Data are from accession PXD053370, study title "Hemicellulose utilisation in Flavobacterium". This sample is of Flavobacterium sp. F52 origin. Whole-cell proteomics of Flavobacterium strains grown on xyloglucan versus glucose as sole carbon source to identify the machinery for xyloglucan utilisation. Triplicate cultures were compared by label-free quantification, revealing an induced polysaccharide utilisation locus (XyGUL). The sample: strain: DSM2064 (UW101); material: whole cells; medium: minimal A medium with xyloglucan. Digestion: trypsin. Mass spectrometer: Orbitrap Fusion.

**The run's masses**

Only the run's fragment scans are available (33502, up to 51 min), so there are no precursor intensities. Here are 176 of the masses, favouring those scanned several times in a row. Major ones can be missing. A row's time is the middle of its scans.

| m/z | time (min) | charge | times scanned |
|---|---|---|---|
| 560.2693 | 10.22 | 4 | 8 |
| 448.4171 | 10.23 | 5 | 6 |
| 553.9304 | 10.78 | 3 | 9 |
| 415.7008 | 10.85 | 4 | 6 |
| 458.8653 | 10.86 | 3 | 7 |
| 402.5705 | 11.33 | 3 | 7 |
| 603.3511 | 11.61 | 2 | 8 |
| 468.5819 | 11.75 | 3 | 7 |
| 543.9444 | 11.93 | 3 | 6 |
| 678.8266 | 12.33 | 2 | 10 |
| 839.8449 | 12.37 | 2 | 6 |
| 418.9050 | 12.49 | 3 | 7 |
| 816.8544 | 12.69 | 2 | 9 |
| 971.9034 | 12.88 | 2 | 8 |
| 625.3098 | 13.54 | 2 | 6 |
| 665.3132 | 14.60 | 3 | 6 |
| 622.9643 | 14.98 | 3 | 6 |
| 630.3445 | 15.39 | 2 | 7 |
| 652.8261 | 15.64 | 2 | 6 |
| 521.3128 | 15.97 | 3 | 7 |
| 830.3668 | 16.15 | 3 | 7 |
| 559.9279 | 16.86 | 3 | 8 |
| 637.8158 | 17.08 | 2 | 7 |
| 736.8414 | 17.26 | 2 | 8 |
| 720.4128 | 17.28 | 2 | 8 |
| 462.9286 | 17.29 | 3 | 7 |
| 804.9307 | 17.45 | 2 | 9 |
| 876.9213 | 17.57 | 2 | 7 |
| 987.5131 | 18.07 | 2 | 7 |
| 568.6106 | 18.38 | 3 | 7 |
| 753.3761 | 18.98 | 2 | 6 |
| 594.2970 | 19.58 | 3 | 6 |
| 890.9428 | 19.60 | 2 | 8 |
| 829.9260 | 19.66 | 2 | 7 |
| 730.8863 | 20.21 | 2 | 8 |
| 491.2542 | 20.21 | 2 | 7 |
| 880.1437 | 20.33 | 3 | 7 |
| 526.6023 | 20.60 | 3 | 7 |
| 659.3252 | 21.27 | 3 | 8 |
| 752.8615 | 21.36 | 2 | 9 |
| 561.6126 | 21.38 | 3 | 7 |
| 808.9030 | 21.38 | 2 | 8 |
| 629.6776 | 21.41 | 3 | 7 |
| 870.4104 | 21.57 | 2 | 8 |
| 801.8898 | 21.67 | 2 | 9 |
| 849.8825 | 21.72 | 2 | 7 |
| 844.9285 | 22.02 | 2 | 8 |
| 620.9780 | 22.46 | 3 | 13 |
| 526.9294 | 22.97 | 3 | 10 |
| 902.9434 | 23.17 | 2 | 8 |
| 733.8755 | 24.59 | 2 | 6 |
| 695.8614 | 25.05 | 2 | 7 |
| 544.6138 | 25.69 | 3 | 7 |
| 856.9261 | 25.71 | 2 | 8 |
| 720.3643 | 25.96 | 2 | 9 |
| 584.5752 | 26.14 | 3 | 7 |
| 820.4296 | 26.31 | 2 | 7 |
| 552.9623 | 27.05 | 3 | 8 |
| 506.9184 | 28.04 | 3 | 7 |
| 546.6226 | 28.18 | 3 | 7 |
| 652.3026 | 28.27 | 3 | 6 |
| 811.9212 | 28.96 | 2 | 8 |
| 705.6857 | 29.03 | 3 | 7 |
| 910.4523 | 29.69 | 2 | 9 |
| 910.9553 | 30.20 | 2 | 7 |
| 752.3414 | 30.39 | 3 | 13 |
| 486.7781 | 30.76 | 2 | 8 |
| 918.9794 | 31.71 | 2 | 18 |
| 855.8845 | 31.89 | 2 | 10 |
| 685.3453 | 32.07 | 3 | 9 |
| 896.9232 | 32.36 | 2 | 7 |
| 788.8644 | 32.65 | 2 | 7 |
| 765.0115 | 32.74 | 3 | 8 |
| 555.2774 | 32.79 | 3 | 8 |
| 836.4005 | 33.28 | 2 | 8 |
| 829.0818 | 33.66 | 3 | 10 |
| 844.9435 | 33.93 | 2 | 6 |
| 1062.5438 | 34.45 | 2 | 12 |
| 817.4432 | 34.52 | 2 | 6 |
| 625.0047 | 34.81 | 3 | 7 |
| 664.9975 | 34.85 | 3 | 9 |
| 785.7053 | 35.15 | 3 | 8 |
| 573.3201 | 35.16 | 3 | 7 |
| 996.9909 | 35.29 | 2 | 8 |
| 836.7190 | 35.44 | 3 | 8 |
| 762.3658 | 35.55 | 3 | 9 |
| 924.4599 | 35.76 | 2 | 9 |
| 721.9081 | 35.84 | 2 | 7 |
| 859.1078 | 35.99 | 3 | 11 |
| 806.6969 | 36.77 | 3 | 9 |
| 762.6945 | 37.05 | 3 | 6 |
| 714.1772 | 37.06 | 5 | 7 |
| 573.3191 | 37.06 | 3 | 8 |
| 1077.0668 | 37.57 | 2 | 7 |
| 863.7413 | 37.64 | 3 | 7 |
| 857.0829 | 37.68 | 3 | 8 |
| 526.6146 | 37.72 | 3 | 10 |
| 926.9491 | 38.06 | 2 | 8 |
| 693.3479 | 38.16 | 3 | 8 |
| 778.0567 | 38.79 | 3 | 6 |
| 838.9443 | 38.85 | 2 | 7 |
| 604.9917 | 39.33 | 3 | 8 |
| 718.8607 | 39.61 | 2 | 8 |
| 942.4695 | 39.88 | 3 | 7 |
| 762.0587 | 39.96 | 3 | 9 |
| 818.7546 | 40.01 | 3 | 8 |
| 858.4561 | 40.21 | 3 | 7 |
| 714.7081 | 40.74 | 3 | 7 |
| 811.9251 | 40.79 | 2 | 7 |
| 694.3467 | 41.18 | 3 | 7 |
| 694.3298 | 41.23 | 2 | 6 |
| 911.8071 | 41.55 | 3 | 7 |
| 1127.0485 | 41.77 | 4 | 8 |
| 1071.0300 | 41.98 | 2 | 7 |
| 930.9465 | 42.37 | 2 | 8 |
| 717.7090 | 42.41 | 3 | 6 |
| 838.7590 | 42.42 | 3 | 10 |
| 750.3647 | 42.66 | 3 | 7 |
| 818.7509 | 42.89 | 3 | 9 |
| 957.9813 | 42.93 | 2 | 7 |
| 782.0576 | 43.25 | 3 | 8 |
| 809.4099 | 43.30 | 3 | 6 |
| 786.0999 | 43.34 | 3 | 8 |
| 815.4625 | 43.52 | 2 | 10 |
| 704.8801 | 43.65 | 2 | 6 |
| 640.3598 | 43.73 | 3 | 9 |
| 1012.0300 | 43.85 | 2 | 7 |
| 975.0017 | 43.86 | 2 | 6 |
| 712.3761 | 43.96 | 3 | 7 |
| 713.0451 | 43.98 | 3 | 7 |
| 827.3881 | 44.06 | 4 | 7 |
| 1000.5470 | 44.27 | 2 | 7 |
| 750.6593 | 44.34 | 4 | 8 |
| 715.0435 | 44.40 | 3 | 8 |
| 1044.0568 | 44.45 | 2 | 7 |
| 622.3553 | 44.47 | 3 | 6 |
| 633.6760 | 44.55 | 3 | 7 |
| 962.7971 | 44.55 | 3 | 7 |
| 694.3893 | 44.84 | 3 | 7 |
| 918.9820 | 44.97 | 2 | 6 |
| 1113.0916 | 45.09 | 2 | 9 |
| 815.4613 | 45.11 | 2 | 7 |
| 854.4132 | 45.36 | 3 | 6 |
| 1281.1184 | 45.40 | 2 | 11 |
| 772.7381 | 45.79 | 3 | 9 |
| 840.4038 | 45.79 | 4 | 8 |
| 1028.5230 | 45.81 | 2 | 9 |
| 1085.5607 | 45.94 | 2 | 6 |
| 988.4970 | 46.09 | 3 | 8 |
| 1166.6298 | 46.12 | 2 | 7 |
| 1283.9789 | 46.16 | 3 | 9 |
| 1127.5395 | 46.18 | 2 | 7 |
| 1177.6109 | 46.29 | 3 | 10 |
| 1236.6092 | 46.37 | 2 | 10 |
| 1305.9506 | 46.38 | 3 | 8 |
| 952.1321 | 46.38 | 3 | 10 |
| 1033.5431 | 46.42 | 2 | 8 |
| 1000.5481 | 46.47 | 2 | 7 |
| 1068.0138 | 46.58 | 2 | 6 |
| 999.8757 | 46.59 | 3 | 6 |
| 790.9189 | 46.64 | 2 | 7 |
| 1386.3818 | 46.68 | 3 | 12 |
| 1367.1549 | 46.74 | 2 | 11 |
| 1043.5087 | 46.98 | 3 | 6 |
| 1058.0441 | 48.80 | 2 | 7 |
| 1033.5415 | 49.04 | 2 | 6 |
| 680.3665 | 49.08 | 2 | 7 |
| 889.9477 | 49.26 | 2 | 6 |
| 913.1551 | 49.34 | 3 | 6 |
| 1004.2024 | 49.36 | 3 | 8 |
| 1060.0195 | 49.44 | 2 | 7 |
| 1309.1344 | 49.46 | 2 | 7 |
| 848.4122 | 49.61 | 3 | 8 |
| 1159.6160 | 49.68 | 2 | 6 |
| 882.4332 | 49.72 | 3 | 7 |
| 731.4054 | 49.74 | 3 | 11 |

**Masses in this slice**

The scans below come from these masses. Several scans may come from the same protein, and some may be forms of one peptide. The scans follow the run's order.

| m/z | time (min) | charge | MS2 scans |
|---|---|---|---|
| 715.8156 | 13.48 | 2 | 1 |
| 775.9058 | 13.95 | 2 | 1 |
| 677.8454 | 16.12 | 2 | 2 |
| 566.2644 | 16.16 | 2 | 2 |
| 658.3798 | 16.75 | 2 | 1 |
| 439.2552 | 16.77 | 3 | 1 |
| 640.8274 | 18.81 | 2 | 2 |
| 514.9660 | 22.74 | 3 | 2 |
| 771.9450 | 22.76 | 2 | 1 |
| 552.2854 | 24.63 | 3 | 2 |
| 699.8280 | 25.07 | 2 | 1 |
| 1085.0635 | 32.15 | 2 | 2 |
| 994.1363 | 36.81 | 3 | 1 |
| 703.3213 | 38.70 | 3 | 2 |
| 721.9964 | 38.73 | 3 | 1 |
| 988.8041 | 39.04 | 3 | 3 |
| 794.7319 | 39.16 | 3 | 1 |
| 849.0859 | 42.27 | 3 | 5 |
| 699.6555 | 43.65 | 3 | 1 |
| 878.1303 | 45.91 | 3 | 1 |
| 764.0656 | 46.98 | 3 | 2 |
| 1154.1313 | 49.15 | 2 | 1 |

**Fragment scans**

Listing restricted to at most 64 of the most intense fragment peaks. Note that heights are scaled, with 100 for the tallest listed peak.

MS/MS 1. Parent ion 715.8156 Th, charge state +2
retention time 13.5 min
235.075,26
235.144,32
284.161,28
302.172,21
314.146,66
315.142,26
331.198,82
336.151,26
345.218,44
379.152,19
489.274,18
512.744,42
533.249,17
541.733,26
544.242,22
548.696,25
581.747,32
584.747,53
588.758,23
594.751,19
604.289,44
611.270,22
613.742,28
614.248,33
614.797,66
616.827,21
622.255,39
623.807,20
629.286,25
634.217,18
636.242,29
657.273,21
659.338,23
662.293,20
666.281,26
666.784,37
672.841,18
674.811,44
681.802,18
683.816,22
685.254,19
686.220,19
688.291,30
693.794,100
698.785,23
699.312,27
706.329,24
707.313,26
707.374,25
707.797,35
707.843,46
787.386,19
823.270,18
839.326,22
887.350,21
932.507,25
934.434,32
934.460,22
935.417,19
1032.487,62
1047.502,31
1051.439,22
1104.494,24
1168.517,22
Top hit: VYSM[Oxidation]M[Oxidation]NEVNPSK
Confidence: 0.90
Other contenders: nothing close
Fragment assignments: a2 = 235.144, y3 = 331.198, y10^2+ = 584.747, y11-H2O^2+ = 657.273, y11^2+ = 666.281, y11^2+ M+1 = 666.784, prec-CH4SO^2+ = 683.816, prec-NH3^2+ = 707.313, y7 = 787.386, y8 = 934.434, y10-CH4SO = 1104.494, y10 = 1168.517

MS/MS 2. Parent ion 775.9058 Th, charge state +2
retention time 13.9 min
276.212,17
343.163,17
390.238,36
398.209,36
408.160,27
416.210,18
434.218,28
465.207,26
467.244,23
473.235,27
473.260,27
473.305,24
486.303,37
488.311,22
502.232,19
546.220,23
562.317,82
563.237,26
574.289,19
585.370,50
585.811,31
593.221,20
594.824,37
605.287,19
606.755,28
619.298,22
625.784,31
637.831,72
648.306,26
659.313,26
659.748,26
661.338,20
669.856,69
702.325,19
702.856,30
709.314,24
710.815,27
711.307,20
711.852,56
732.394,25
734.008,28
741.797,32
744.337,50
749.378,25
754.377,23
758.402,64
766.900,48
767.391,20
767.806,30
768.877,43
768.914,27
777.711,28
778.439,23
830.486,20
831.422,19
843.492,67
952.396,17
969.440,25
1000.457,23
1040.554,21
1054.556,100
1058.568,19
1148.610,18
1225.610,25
Top hit: YLSEQSPIKDDKK
Confidence: 0.90
Other contenders: nothing close
Fragment assignments: y3 = 390.238, y10-NH3^2+ = 585.811, y11^2+ = 637.831, b12^2+ = 702.856, prec-H2O^2+ = 766.900, prec-NH3^2+ = 767.391, y7 = 843.492, y9-H2O = 1040.554, y9 = 1058.568

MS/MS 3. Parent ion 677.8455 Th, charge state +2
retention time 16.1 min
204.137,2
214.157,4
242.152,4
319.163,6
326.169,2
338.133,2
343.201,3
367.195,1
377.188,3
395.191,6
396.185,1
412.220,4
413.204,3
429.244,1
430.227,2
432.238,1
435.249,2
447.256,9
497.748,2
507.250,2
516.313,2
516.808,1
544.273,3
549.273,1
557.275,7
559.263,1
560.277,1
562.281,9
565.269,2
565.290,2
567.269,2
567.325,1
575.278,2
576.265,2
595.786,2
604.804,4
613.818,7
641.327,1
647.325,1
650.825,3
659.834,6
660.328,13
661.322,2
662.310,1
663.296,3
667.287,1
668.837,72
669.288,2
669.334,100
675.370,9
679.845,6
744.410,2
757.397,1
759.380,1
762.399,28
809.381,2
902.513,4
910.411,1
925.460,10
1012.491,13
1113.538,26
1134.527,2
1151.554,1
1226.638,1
Top hit: QITSYSIDKDGK
Confidence: 0.99
Other contenders: nothing close
Fragment assignments: y2 = 204.137, a2 = 214.157, b2 = 242.152, y3 = 319.163, b3-NH3 = 326.169, internal SYS = 338.133, b3 = 343.201, b4-H2O = 412.220, b4-NH3 = 413.204, y4-H2O = 429.244, b4 = 430.227, y4 = 447.256, y9-H2O^2+ = 497.748, y5-H2O = 544.273, y10^2+ = 557.275, y5 = 562.281, b10-H2O^2+ = 567.269, b5-H2O = 575.278, b5-NH3 = 576.265, b11-H2O^2+ = 595.786, b11^2+ = 604.804, y11^2+ = 613.818, b6-H2O = 662.310, b6-NH3 = 663.296, prec-H2O^2+ = 668.837, prec-NH3^2+ = 669.334, y6 = 675.370, y7 = 762.399, y8 = 925.460, y9 = 1012.491, y10 = 1113.538, b10-NH3 = 1134.527, b10 = 1151.554, y11 = 1226.638

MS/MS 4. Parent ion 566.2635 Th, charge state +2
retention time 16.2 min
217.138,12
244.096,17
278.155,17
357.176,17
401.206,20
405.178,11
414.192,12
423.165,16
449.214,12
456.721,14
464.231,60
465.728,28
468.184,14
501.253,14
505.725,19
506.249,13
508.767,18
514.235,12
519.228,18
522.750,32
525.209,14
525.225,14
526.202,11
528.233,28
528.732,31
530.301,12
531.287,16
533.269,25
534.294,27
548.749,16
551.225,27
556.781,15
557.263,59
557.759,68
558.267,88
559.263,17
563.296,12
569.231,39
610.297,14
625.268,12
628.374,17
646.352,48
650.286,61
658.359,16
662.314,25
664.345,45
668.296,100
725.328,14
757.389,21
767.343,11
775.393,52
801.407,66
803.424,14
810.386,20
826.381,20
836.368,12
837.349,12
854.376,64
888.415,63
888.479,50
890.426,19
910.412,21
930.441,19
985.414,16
Top hit: SNEHTVWMK
Confidence: 0.99
Other contenders: nothing close
Fragment assignments: y2 = 278.155, y6^2+ = 401.206, y7-H2O^2+ = 456.721, y3 = 464.231, y7^2+ = 465.728, b4 = 468.184, y8-NH3^2+ = 514.235, y8^2+ = 522.750, b5-H2O = 551.225, prec-H2O^2+ = 557.263, prec-NH3^2+ = 557.759, y4 = 563.296, b5 = 569.231, b6-H2O = 650.286, y5 = 664.345, b6 = 668.296, y6 = 801.407, a7 = 826.381, b7-H2O = 836.368, b7-NH3 = 837.349, b7 = 854.376, y7 = 930.441, b8 = 985.414

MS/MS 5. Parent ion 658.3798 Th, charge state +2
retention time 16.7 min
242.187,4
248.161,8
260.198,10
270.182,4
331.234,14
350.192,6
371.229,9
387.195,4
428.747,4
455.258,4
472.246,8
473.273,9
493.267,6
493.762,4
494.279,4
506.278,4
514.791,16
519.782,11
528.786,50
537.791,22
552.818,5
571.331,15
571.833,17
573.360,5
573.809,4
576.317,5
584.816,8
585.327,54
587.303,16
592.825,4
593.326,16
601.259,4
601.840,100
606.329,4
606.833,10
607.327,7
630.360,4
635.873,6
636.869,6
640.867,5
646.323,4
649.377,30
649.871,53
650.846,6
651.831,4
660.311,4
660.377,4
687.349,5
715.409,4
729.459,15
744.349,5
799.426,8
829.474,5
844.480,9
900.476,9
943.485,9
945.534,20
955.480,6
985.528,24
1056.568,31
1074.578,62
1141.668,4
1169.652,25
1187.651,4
Top hit: IKETDRLEALK
Confidence: 0.99
Other contenders: nothing close
Fragment assignments: b2 = 242.187, y2 = 260.198, y3 = 331.234, b3 = 371.229, b7^2+ = 428.747, y8^2+ = 473.273, b8^2+ = 493.267, b9-H2O^2+ = 519.782, b9^2+ = 528.786, y9^2+ = 537.791, y5 = 573.360, b10-H2O^2+ = 576.317, b10^2+ = 585.327, b5 = 587.303, y10-NH3^2+ = 593.326, y10^2+ = 601.840, prec-H2O^2+ = 649.377, prec-NH3^2+ = 649.871, y6 = 729.459, y7 = 844.480, y8 = 945.534, b8 = 985.528, b9 = 1056.568, y9 = 1074.578, b10 = 1169.652

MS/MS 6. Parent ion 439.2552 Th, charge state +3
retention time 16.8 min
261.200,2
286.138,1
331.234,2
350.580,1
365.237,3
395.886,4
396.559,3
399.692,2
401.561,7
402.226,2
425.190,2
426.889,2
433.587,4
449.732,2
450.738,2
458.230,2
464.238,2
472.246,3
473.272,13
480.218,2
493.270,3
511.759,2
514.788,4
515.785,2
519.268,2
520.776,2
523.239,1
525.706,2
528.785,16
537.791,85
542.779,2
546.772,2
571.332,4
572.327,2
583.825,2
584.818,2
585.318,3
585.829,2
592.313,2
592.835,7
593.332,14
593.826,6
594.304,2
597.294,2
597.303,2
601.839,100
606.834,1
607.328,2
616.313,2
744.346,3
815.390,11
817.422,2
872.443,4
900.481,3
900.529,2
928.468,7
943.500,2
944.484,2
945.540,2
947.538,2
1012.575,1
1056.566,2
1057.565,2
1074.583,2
The same neutral mass as scan 5, at another charge and at about the same time. The peaks in common include that scan's b9, b9^2+, y3, y8, y8^2+, y9, y9^2+ and y10^2+.
Top hit: IKETDRLEALK
Confidence: 0.99
Other contenders: nothing close
Fragment assignments: y3 = 331.234, y6^2+ = 365.237, y10^3+ = 401.561, prec-NH3^3+ = 433.587, y8^2+ = 473.272, b8^2+ = 493.270, b9^2+ = 528.785, y9^2+ = 537.791, y10-H2O^2+ = 592.835, y10-NH3^2+ = 593.332, y10^2+ = 601.839, y8 = 945.540, b9 = 1056.566, y9-NH3 = 1057.565, y9 = 1074.583

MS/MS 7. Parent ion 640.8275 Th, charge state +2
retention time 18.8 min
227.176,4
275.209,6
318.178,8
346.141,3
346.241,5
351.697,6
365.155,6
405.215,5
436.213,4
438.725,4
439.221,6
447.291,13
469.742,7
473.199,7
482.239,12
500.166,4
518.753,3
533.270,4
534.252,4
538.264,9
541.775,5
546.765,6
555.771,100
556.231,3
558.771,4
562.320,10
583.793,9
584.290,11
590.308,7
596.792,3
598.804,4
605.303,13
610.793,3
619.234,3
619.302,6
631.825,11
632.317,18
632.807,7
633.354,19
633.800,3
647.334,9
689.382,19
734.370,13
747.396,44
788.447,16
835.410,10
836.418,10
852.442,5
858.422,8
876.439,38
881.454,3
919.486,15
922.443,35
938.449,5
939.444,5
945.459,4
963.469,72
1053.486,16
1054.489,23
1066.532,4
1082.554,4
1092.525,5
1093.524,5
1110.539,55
Top hit: AVFSENADTAKK
Confidence: 0.99
Other contenders: nothing close
Fragment assignments: y2 = 275.209, b3 = 318.178, y3 = 346.241, b4 = 405.215, y8^2+ = 438.725, y4 = 447.291, y9^2+ = 482.239, b5 = 534.252, y10-H2O^2+ = 546.765, y10^2+ = 555.771, b11-H2O^2+ = 558.771, y5 = 562.320, y11-NH3^2+ = 596.792, y11^2+ = 605.303, prec-H2O^2+ = 631.825, prec-NH3^2+ = 632.317, y6 = 633.354, y7 = 747.396, y8-H2O = 858.422, y8 = 876.439, y9-H2O = 945.459, y9 = 963.469, y10-H2O = 1092.525, y10-NH3 = 1093.524, y10 = 1110.539

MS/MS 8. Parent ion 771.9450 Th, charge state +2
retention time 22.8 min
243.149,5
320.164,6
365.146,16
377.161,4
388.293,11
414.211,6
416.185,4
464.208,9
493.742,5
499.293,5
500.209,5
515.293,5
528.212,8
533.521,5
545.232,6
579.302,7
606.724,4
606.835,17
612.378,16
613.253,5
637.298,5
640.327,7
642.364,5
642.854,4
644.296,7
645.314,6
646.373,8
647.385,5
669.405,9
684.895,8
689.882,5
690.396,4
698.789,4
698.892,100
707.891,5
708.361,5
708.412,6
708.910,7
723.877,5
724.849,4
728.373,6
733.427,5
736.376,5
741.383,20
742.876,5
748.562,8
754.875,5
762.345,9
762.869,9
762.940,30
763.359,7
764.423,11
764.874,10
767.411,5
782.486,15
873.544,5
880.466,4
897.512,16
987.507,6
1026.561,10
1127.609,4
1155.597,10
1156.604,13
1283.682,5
Top hit: RAASIIGIDEEKIK
Confidence: 0.99
Other contenders: nothing close
Fragment assignments: y3 = 388.293, b5 = 499.293, b6 = 612.378, y5 = 646.373, b7 = 669.405, y13-H2O^2+ = 684.895, b13-H2O^2+ = 689.882, b13^2+ = 698.892, prec-H2O^2+ = 762.940, b8 = 782.486, b9 = 897.512, b10 = 1026.561, a11 = 1127.609, b11 = 1155.597, b11 M+1 = 1156.604, b12 = 1283.682

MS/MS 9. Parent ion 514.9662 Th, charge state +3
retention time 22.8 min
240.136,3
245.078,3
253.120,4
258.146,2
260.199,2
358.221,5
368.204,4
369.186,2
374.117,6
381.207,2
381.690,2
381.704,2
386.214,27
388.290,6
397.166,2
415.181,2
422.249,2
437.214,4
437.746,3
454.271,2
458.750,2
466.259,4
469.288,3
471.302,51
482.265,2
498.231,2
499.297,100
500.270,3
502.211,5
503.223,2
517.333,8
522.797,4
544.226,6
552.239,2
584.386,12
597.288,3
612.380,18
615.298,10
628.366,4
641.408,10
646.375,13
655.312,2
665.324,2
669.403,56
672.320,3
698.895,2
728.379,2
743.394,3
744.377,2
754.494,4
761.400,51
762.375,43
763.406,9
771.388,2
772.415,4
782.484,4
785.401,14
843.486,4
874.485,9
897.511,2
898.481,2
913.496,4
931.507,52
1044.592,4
The same neutral mass as scan 8, at another charge and at about the same time. The peaks in common include that scan's b5, b6, b7, b8, b9, b13^2+, y3 and y5.
Top hit: RAASIIGIDEEKIK
Confidence: 0.99
Other contenders: nothing close
Fragment assignments: internal EK-H2O = 240.136, internal DE = 245.078, internal EK = 258.146, y2 = 260.199, a4 = 358.221, b4-H2O = 368.204, b4-NH3 = 369.186, internal DEE = 374.117, y6^2+ = 381.207, b4 = 386.214, y3 = 388.290, internal GIDE = 415.181, y7^2+ = 437.746, y8^2+ = 466.259, a5 = 471.302, b5-NH3 = 482.265, b5 = 499.297, internal EEKI = 500.270, internal DEEK = 502.211, y4 = 517.333, y9^2+ = 522.797, a6 = 584.386, b6 = 612.380, y5-H2O = 628.366, a7 = 641.408, y5 = 646.375, b7 = 669.403, b13^2+ = 698.895, y6-H2O = 743.394, y6-NH3 = 744.377, a8 = 754.494, y6 = 761.400, b8 = 782.484, y7 = 874.485, b9 = 897.511, y8-H2O = 913.496, y8 = 931.507, y9 = 1044.592

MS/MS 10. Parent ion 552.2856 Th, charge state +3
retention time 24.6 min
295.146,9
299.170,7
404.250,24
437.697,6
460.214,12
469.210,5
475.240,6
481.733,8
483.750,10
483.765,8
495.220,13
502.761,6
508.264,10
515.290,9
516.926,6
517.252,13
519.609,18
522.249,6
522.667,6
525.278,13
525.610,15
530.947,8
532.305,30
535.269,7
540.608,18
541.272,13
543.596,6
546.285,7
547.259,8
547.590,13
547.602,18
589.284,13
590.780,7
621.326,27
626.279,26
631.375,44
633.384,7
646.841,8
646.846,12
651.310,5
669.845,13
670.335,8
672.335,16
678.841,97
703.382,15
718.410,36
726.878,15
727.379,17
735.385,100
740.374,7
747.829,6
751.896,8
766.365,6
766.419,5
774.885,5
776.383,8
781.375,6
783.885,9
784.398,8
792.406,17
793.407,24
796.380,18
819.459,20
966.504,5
Top hit: ANLDKFM[Oxidation]TSVQGSIK
Confidence: 0.99
Other contenders: nothing close
Fragment assignments: b3 = 299.170, y4 = 404.250, b8-H2O^2+ = 460.214, y9-NH3^2+ = 475.240, y9^2+ = 483.750, y5-NH3 = 515.290, y5 = 532.305, prec-H2O^3+ = 546.285, y11^2+ = 621.326, y6 = 631.375, y12-CH4SO^2+ = 646.846, y12-H2O^2+ = 669.845, y12-NH3^2+ = 670.335, b6-NH3 = 672.335, y12^2+ = 678.841, y13-CH4SO^2+ = 703.382, y7 = 718.410, y13-NH3^2+ = 726.878, y13-NH3^2+ M+1 = 727.379, y13^2+ = 735.385, y14-NH3^2+ = 783.885, y14^2+ = 792.406, y8 = 819.459, y9 = 966.504

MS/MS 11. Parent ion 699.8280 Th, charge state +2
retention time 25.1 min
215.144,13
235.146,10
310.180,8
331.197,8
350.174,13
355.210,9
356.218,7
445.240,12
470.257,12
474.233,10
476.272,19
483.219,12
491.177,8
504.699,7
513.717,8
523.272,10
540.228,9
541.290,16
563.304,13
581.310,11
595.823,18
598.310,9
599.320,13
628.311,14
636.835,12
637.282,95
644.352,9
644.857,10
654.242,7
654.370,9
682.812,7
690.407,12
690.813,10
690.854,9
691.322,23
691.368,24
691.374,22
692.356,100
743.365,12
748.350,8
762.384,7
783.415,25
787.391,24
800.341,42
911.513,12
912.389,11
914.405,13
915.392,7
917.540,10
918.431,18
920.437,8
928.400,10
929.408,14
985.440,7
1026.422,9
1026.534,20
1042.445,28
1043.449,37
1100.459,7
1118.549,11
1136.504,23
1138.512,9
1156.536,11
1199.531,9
Top hit: VYSMMNEVNPSK
Confidence: 0.85
Other contenders: ELINQYPDDYK isolated at M+1 0.05
The fragments do not clearly separate these candidates.
Fragment assignments for the leading candidate: a2 = 235.146, y3 = 331.197, b3 = 350.174, y4 = 445.240, prec-H2O^2+ = 690.813, y7 = 787.391, y8 = 918.431, y10 = 1136.504
Probably mixed in: VTVDANYNFNDK (2+, m/z 700.33): y8 = 985.440, y9 = 1100.459, b10 = 1138.512, y10 = 1199.531

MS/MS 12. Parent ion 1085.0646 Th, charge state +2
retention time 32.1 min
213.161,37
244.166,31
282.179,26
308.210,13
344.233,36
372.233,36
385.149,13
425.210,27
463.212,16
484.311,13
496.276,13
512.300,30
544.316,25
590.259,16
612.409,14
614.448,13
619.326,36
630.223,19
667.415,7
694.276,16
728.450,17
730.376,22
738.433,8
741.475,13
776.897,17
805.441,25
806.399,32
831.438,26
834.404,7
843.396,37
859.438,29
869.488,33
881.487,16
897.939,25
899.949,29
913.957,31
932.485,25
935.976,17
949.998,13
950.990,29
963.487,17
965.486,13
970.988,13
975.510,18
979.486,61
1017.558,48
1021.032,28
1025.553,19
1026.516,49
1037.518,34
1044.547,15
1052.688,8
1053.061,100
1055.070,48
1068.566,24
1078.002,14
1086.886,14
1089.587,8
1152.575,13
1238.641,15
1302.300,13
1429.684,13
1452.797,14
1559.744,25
Top hit: VISALKEEFGYTNVM[Oxidation]QVPK
Confidence: 0.99
Other contenders: nothing close
Fragment assignments: b2 = 213.161, y2 = 244.166, b3-H2O = 282.179, b5 = 484.311, b6 = 612.409, b11^2+ = 619.326, y7 = 831.438, y14-H2O^2+ = 834.404, y15^2+ = 899.949, b16^2+ = 913.957, y8 = 932.485, b17^2+ = 963.487, b9 = 1017.558, y18-H2O^2+ = 1026.516, prec-CH4SO^2+ = 1053.061, y10 = 1152.575

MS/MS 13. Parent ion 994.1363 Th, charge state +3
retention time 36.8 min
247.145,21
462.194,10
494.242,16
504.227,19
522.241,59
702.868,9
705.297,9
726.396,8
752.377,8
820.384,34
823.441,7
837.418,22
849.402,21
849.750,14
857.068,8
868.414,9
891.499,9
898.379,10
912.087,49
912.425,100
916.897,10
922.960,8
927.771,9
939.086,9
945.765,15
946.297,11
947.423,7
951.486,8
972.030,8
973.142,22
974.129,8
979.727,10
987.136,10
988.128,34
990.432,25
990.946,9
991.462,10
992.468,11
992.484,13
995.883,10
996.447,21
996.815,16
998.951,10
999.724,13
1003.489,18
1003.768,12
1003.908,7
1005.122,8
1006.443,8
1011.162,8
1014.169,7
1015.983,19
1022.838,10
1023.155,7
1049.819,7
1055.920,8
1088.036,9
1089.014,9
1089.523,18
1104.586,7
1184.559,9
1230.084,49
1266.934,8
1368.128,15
Top hit: FVMGSPANFEGGNPETGHPINTLGM[Oxidation]VYK
Confidence: 0.60
Other contenders: nothing close
Fragment assignments: b2 = 247.145, a5 = 494.242, b5-H2O = 504.227, b5 = 522.241, y6 = 726.396, y25^3+ = 868.414, prec-H2O^3+ = 988.128, y20^2+ = 1089.014, y20^2+ M+1 = 1089.523, b23^2+ = 1184.559, y23^2+ = 1230.084

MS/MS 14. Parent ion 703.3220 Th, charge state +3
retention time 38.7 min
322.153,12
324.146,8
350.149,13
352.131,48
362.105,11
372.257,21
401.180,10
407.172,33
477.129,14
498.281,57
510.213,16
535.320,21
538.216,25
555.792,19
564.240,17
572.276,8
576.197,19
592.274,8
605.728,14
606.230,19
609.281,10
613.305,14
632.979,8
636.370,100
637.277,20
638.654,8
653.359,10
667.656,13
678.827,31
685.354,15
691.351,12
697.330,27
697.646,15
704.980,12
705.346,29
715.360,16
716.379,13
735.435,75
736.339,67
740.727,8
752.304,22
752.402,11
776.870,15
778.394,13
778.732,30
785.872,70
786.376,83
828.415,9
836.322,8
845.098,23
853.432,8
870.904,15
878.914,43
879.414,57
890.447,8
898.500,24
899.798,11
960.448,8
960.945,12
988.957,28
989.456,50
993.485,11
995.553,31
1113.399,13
Top hit: MGYWVDMDDPYVTYKPK
Confidence: 0.99
Other contenders: nothing close
Fragment assignments: internal YW-CO = 322.153, internal YW = 350.149, b3 = 352.131, y3 = 372.257, internal WVD = 401.180, internal GYW = 407.172, internal DMDD = 477.129, y8^2+ = 498.281, a4 = 510.213, y4 = 535.320, b4 = 538.216, y9^2+ = 555.792, internal YWVD = 564.240, a5 = 609.281, y10^2+ = 613.305, y5 = 636.370, b5 = 637.277, y11^2+ = 678.827, prec-NH3^3+ = 697.646, y6 = 735.435, y12^2+ = 736.339, b6 = 752.304, y13-H2O^2+ = 776.870, y13^2+ = 785.872, y13^2+ M+1 = 786.376, y14^2+ = 878.914, y14^2+ M+1 = 879.414, y7 = 898.500, y15^2+ = 960.448, y15^2+ M+1 = 960.945, y16^2+ = 988.957, y16^2+ M+1 = 989.456, y8 = 995.553, b9 = 1113.399

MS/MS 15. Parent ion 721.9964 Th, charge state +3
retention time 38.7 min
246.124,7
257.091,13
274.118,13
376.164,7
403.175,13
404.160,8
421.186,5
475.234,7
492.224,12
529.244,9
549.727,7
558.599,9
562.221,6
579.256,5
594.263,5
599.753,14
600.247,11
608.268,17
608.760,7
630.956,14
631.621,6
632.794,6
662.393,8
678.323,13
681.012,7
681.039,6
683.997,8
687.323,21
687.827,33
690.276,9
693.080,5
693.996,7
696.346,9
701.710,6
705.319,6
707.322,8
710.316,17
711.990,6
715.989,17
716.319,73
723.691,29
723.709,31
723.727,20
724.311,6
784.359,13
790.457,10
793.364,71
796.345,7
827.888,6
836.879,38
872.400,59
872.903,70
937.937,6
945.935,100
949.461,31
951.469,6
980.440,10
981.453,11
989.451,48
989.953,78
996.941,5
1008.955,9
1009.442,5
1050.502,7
Top hit: WSFASPDWHTPYAENDIK
Confidence: 0.99
Other contenders: nothing close
Fragment assignments: a2 = 246.124, b2 = 274.118, b3-H2O = 403.175, b3 = 421.186, y8^2+ = 475.234, b4 = 492.224, b5 = 579.256, b10^2+ = 608.268, y16^3+ = 630.956, y11-H2O^2+ = 678.323, y11^2+ = 687.323, y11^2+ M+1 = 687.827, internal PYAEND = 690.276, prec-H2O^3+ = 715.989, prec-NH3^3+ = 716.319, y13-H2O^2+ = 784.359, y13^2+ = 793.364, y14^2+ = 836.879, y15^2+ = 872.400, y15^2+ M+1 = 872.903, y16^2+ = 945.935, y8 = 949.461, y17-H2O^2+ = 980.440, y17^2+ = 989.451, y17^2+ M+1 = 989.953, b17^2+ = 1009.442, y9 = 1050.502

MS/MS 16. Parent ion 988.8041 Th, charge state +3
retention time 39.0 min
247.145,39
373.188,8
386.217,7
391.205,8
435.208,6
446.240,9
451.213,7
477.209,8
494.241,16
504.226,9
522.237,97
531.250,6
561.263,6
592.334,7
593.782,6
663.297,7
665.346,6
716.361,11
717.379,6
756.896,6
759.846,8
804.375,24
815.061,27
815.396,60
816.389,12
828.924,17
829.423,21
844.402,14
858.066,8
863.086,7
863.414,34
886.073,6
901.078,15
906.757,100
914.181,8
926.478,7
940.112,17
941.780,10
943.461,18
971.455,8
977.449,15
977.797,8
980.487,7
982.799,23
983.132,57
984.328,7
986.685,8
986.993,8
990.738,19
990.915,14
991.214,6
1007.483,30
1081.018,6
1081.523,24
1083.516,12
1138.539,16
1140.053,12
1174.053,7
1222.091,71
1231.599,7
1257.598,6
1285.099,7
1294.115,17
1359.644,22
Top hit: FVMGSPANFEGGNPETGHPINTLGMVYK
Confidence: 0.90
Other contenders: nothing close
Fragment assignments: b2 = 247.145, b4 = 435.208, a5 = 494.241, b5-H2O = 504.226, b5 = 522.237, y12^2+ = 665.346, b8 = 804.375, y15^2+ = 828.924, y15^2+ M+1 = 829.423, y26^3+ = 906.757, prec-H2O^3+ = 982.799, prec-NH3^3+ = 983.132, y19^2+ = 1007.483, y20^2+ = 1081.018, y23^2+ = 1222.091, y25-H2O^2+ = 1285.099, y25^2+ = 1294.115, y26^2+ = 1359.644

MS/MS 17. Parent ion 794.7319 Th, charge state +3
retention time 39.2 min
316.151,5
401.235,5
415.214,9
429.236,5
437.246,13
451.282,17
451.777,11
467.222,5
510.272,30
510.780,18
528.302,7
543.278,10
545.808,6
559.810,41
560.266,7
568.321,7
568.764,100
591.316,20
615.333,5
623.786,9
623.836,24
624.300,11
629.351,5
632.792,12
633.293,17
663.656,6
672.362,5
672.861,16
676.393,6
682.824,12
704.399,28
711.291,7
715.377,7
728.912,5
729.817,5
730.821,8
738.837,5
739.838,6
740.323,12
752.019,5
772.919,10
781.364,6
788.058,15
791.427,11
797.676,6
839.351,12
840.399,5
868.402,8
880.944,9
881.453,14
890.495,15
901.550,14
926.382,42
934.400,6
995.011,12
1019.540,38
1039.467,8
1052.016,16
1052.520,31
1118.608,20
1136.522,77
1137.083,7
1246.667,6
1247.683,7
Top hit: KDFSIISVEVQPLSQEDYER
Confidence: 0.99
Other contenders: nothing close
Fragment assignments: internal SVE = 316.151, internal ISVE = 429.236, y3 = 467.222, b9^2+ = 510.272, b10^2+ = 559.810, y9^2+ = 568.764, b5 = 591.316, y10-H2O^2+ = 623.786, b11^2+ = 623.836, y10^2+ = 632.792, y10^2+ M+1 = 633.293, b12^2+ = 672.362, b6 = 704.399, y5 = 711.291, b13^2+ = 728.912, b7 = 791.427, y6 = 839.351, b8 = 890.495, y7 = 926.382, b9 = 1019.540, y8 = 1039.467, b10 = 1118.608, y9 = 1136.522, b11 = 1246.667

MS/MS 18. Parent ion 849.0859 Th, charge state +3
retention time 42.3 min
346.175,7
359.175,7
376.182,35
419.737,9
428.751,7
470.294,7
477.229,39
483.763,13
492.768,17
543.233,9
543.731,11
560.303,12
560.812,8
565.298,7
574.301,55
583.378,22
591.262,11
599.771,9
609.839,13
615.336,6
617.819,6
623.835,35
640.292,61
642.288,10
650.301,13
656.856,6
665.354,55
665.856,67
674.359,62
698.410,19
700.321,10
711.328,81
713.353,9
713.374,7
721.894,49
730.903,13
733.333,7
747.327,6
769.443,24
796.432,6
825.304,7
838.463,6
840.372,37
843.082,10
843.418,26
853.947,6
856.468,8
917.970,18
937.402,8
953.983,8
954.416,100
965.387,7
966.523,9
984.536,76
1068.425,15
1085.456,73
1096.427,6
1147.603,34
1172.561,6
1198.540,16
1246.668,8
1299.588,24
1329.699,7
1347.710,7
Top hit: unknown
Seems to contain ions of: KIDLLDASQYVTIMNEAYTNGGK (3+, m/z 848.75): b4 = 470.294, b5 = 583.378, b6 = 698.410, b7 = 769.443, b9 = 984.536, b10 = 1147.603, b11 = 1246.668, b12 = 1347.710

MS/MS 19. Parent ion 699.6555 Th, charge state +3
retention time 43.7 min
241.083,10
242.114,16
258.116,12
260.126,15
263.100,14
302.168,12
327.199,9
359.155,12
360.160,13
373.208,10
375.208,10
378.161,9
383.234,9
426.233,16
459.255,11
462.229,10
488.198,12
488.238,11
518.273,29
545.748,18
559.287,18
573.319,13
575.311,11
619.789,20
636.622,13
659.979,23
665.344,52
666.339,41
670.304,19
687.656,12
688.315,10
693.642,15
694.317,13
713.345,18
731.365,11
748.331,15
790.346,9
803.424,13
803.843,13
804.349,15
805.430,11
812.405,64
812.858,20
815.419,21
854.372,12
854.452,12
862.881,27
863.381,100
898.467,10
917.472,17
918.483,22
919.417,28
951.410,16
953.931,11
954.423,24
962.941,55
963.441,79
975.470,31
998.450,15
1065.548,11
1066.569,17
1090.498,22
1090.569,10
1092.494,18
Top hit: TASLTQEEFDYFFSHFK
Confidence: 0.99
Other contenders: nothing close
Fragment assignments: b3-H2O = 242.114, b3 = 260.126, internal FD = 263.100, internal SLT = 302.168, internal TQE = 359.155, b4 = 373.208, internal TQEE = 488.198, y7^2+ = 488.238, y4 = 518.273, y8^2+ = 545.748, y5 = 665.344, prec-H2O^3+ = 693.642, b7-H2O = 713.345, b7 = 731.365, y11^2+ = 748.331, y12-NH3^2+ = 803.843, y12-NH3^2+ M+1 = 804.349, y6 = 812.405, y13-NH3^2+ = 854.372, y13^2+ = 862.881, y14^2+ = 919.417, y15-H2O^2+ = 953.931, y15-NH3^2+ = 954.423, y15^2+ = 962.941, y15^2+ M+1 = 963.441, y7 = 975.470, y16^2+ = 998.450, y8 = 1090.498

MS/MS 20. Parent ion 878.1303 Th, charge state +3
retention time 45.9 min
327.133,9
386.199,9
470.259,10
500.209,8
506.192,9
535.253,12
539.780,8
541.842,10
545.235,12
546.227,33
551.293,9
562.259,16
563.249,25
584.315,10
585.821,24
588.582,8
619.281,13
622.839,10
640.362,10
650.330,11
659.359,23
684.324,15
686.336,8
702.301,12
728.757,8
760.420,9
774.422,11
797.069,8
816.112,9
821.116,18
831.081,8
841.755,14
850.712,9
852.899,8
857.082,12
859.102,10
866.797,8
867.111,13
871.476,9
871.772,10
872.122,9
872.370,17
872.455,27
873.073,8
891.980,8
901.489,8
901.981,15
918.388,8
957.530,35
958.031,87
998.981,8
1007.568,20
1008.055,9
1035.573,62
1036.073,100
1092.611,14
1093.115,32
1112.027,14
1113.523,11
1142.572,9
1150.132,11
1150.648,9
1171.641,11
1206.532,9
Top hit: GNYNLGVLEQ[Deamidated]IIFPEIDIDKVNK
Confidence: 0.80
Other contenders: nothing close
Fragment assignments: b5-NH3 = 545.235, b5 = 562.259, y10^2+ = 585.821, b6 = 619.281, y11^2+ = 659.359, y21^3+ = 821.116, prec-H2O^3+ = 872.122, prec-NH3^3+ = 872.455, y15^2+ = 901.489, y16^2+ = 958.031, y17^2+ = 1007.568, y18^2+ = 1036.073, y19^2+ = 1092.611, y19^2+ M+1 = 1093.115

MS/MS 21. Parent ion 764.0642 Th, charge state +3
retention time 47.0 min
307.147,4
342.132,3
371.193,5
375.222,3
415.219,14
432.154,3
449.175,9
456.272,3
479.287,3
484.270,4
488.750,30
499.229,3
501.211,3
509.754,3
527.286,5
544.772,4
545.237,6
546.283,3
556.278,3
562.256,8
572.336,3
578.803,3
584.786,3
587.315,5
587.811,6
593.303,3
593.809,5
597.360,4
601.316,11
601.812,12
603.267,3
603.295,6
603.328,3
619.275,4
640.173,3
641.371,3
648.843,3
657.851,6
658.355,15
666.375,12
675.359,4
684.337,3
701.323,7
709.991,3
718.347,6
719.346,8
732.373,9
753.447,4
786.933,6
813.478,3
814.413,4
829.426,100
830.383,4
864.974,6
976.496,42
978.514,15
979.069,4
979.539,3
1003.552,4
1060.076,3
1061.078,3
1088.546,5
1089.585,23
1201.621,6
Top hit: GNYNLGVLEQIIFPEIDIDK
Confidence: 0.90
Other contenders: nothing close
Fragment assignments: internal LEQ = 371.193, y3 = 375.222, y7^2+ = 415.219, b4-NH3 = 432.154, b4 = 449.175, y8^2+ = 488.750, b5-NH3 = 545.237, b5 = 562.256, y5 = 603.328, b6 = 619.275, b7-NH3 = 701.323, b7 = 718.347, y6 = 732.373, y13^2+ = 786.933, b8-NH3 = 814.413, y7 = 829.426, y15^2+ = 864.974, y8 = 976.496, y18^2+ = 1060.076, b10 = 1088.546, y9 = 1089.585, b11 = 1201.621

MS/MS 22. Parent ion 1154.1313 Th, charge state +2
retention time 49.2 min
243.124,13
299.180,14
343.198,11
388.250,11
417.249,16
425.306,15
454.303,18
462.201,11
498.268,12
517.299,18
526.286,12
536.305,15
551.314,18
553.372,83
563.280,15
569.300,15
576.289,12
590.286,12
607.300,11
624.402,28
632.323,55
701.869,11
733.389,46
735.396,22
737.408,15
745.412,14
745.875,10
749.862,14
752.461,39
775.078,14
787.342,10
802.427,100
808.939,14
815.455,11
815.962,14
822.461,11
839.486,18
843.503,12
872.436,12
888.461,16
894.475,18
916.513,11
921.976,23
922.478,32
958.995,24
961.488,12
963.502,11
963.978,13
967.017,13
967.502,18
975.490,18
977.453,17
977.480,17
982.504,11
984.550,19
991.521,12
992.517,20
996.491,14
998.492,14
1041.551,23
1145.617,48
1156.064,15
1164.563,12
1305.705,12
Top hit: IIVQVAQSYYNLLGLDEQLK
Confidence: 0.99
Other contenders: nothing close
Fragment assignments: y3 = 388.250, b4 = 454.303, y4 = 517.299, b5 = 553.372, b6 = 624.402, y5 = 632.323, y6 = 745.412, b7 = 752.461, y7 = 802.427, b8-NH3 = 822.461, b8 = 839.486, y17-H2O^2+ = 982.504, b9-H2O = 984.550, y17^2+ = 991.521, prec-NH3^2+ = 1145.617, y11 = 1305.705

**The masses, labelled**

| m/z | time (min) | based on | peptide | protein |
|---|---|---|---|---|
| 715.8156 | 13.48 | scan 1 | VYSM[Oxidation]M[Oxidation]NEVNPSK | - |
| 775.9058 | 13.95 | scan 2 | YLSEQSPIKDDKK | - |
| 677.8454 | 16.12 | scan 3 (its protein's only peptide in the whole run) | QITSYSIDKDGK | META domain protein (A0AAC9D4K7) (rests on one peptide) |
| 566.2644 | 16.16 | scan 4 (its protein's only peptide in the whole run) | SNEHTVWMK | a variant or close relative of DUF3347 domain-containing protein (A0AAC9GID2) (rests on one peptide) |
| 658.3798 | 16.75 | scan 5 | IKETDRLEALK | aroA |
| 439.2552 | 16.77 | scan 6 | IKETDRLEALK | aroA |
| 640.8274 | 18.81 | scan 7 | AVFSENADTAKK | - |
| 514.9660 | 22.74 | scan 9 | RAASIIGIDEEKIK | - |
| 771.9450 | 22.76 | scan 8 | RAASIIGIDEEKIK | - |
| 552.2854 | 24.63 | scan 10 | ANLDKFM[Oxidation]TSVQGSIK | - |
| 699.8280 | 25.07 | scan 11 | VYSMMNEVNPSK | - |
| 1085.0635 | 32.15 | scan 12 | VISALKEEFGYTNVM[Oxidation]QVPK | rplE |
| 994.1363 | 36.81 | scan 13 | FVMGSPANFEGGNPETGHPINTLGM[Oxidation]VYK (uncertain) | - |
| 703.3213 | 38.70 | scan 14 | MGYWVDMDDPYVTYKPK | - |
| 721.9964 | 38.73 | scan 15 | WSFASPDWHTPYAENDIK | - |
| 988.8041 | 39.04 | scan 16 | FVMGSPANFEGGNPETGHPINTLGMVYK | - |
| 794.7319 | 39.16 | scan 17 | KDFSIISVEVQPLSQEDYER | - |
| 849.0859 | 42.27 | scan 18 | unassigned | - |
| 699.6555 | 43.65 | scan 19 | TASLTQEEFDYFFSHFK | - |
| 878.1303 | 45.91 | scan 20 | GNYNLGVLEQ[Deamidated]IIFPEIDIDKVNK (uncertain) | rplE, if the peptide is right |
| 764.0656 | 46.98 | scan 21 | GNYNLGVLEQIIFPEIDIDK | rplE |
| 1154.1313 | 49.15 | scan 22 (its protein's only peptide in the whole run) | IIVQVAQSYYNLLGLDEQLK | RND efflux system, outer membrane lipoprotein, NodT family (A0A444VXN9) (rests on one peptide) |

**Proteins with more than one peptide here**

- Scans 12 and 21: 2 peptides of Large ribosomal subunit protein uL5 (rplE, A0A1G5J8I3, Flavobacterium anhuiense). These scans cover residues 15-33 and 129-148 of its 183 residues. Scan 20 may belong here too.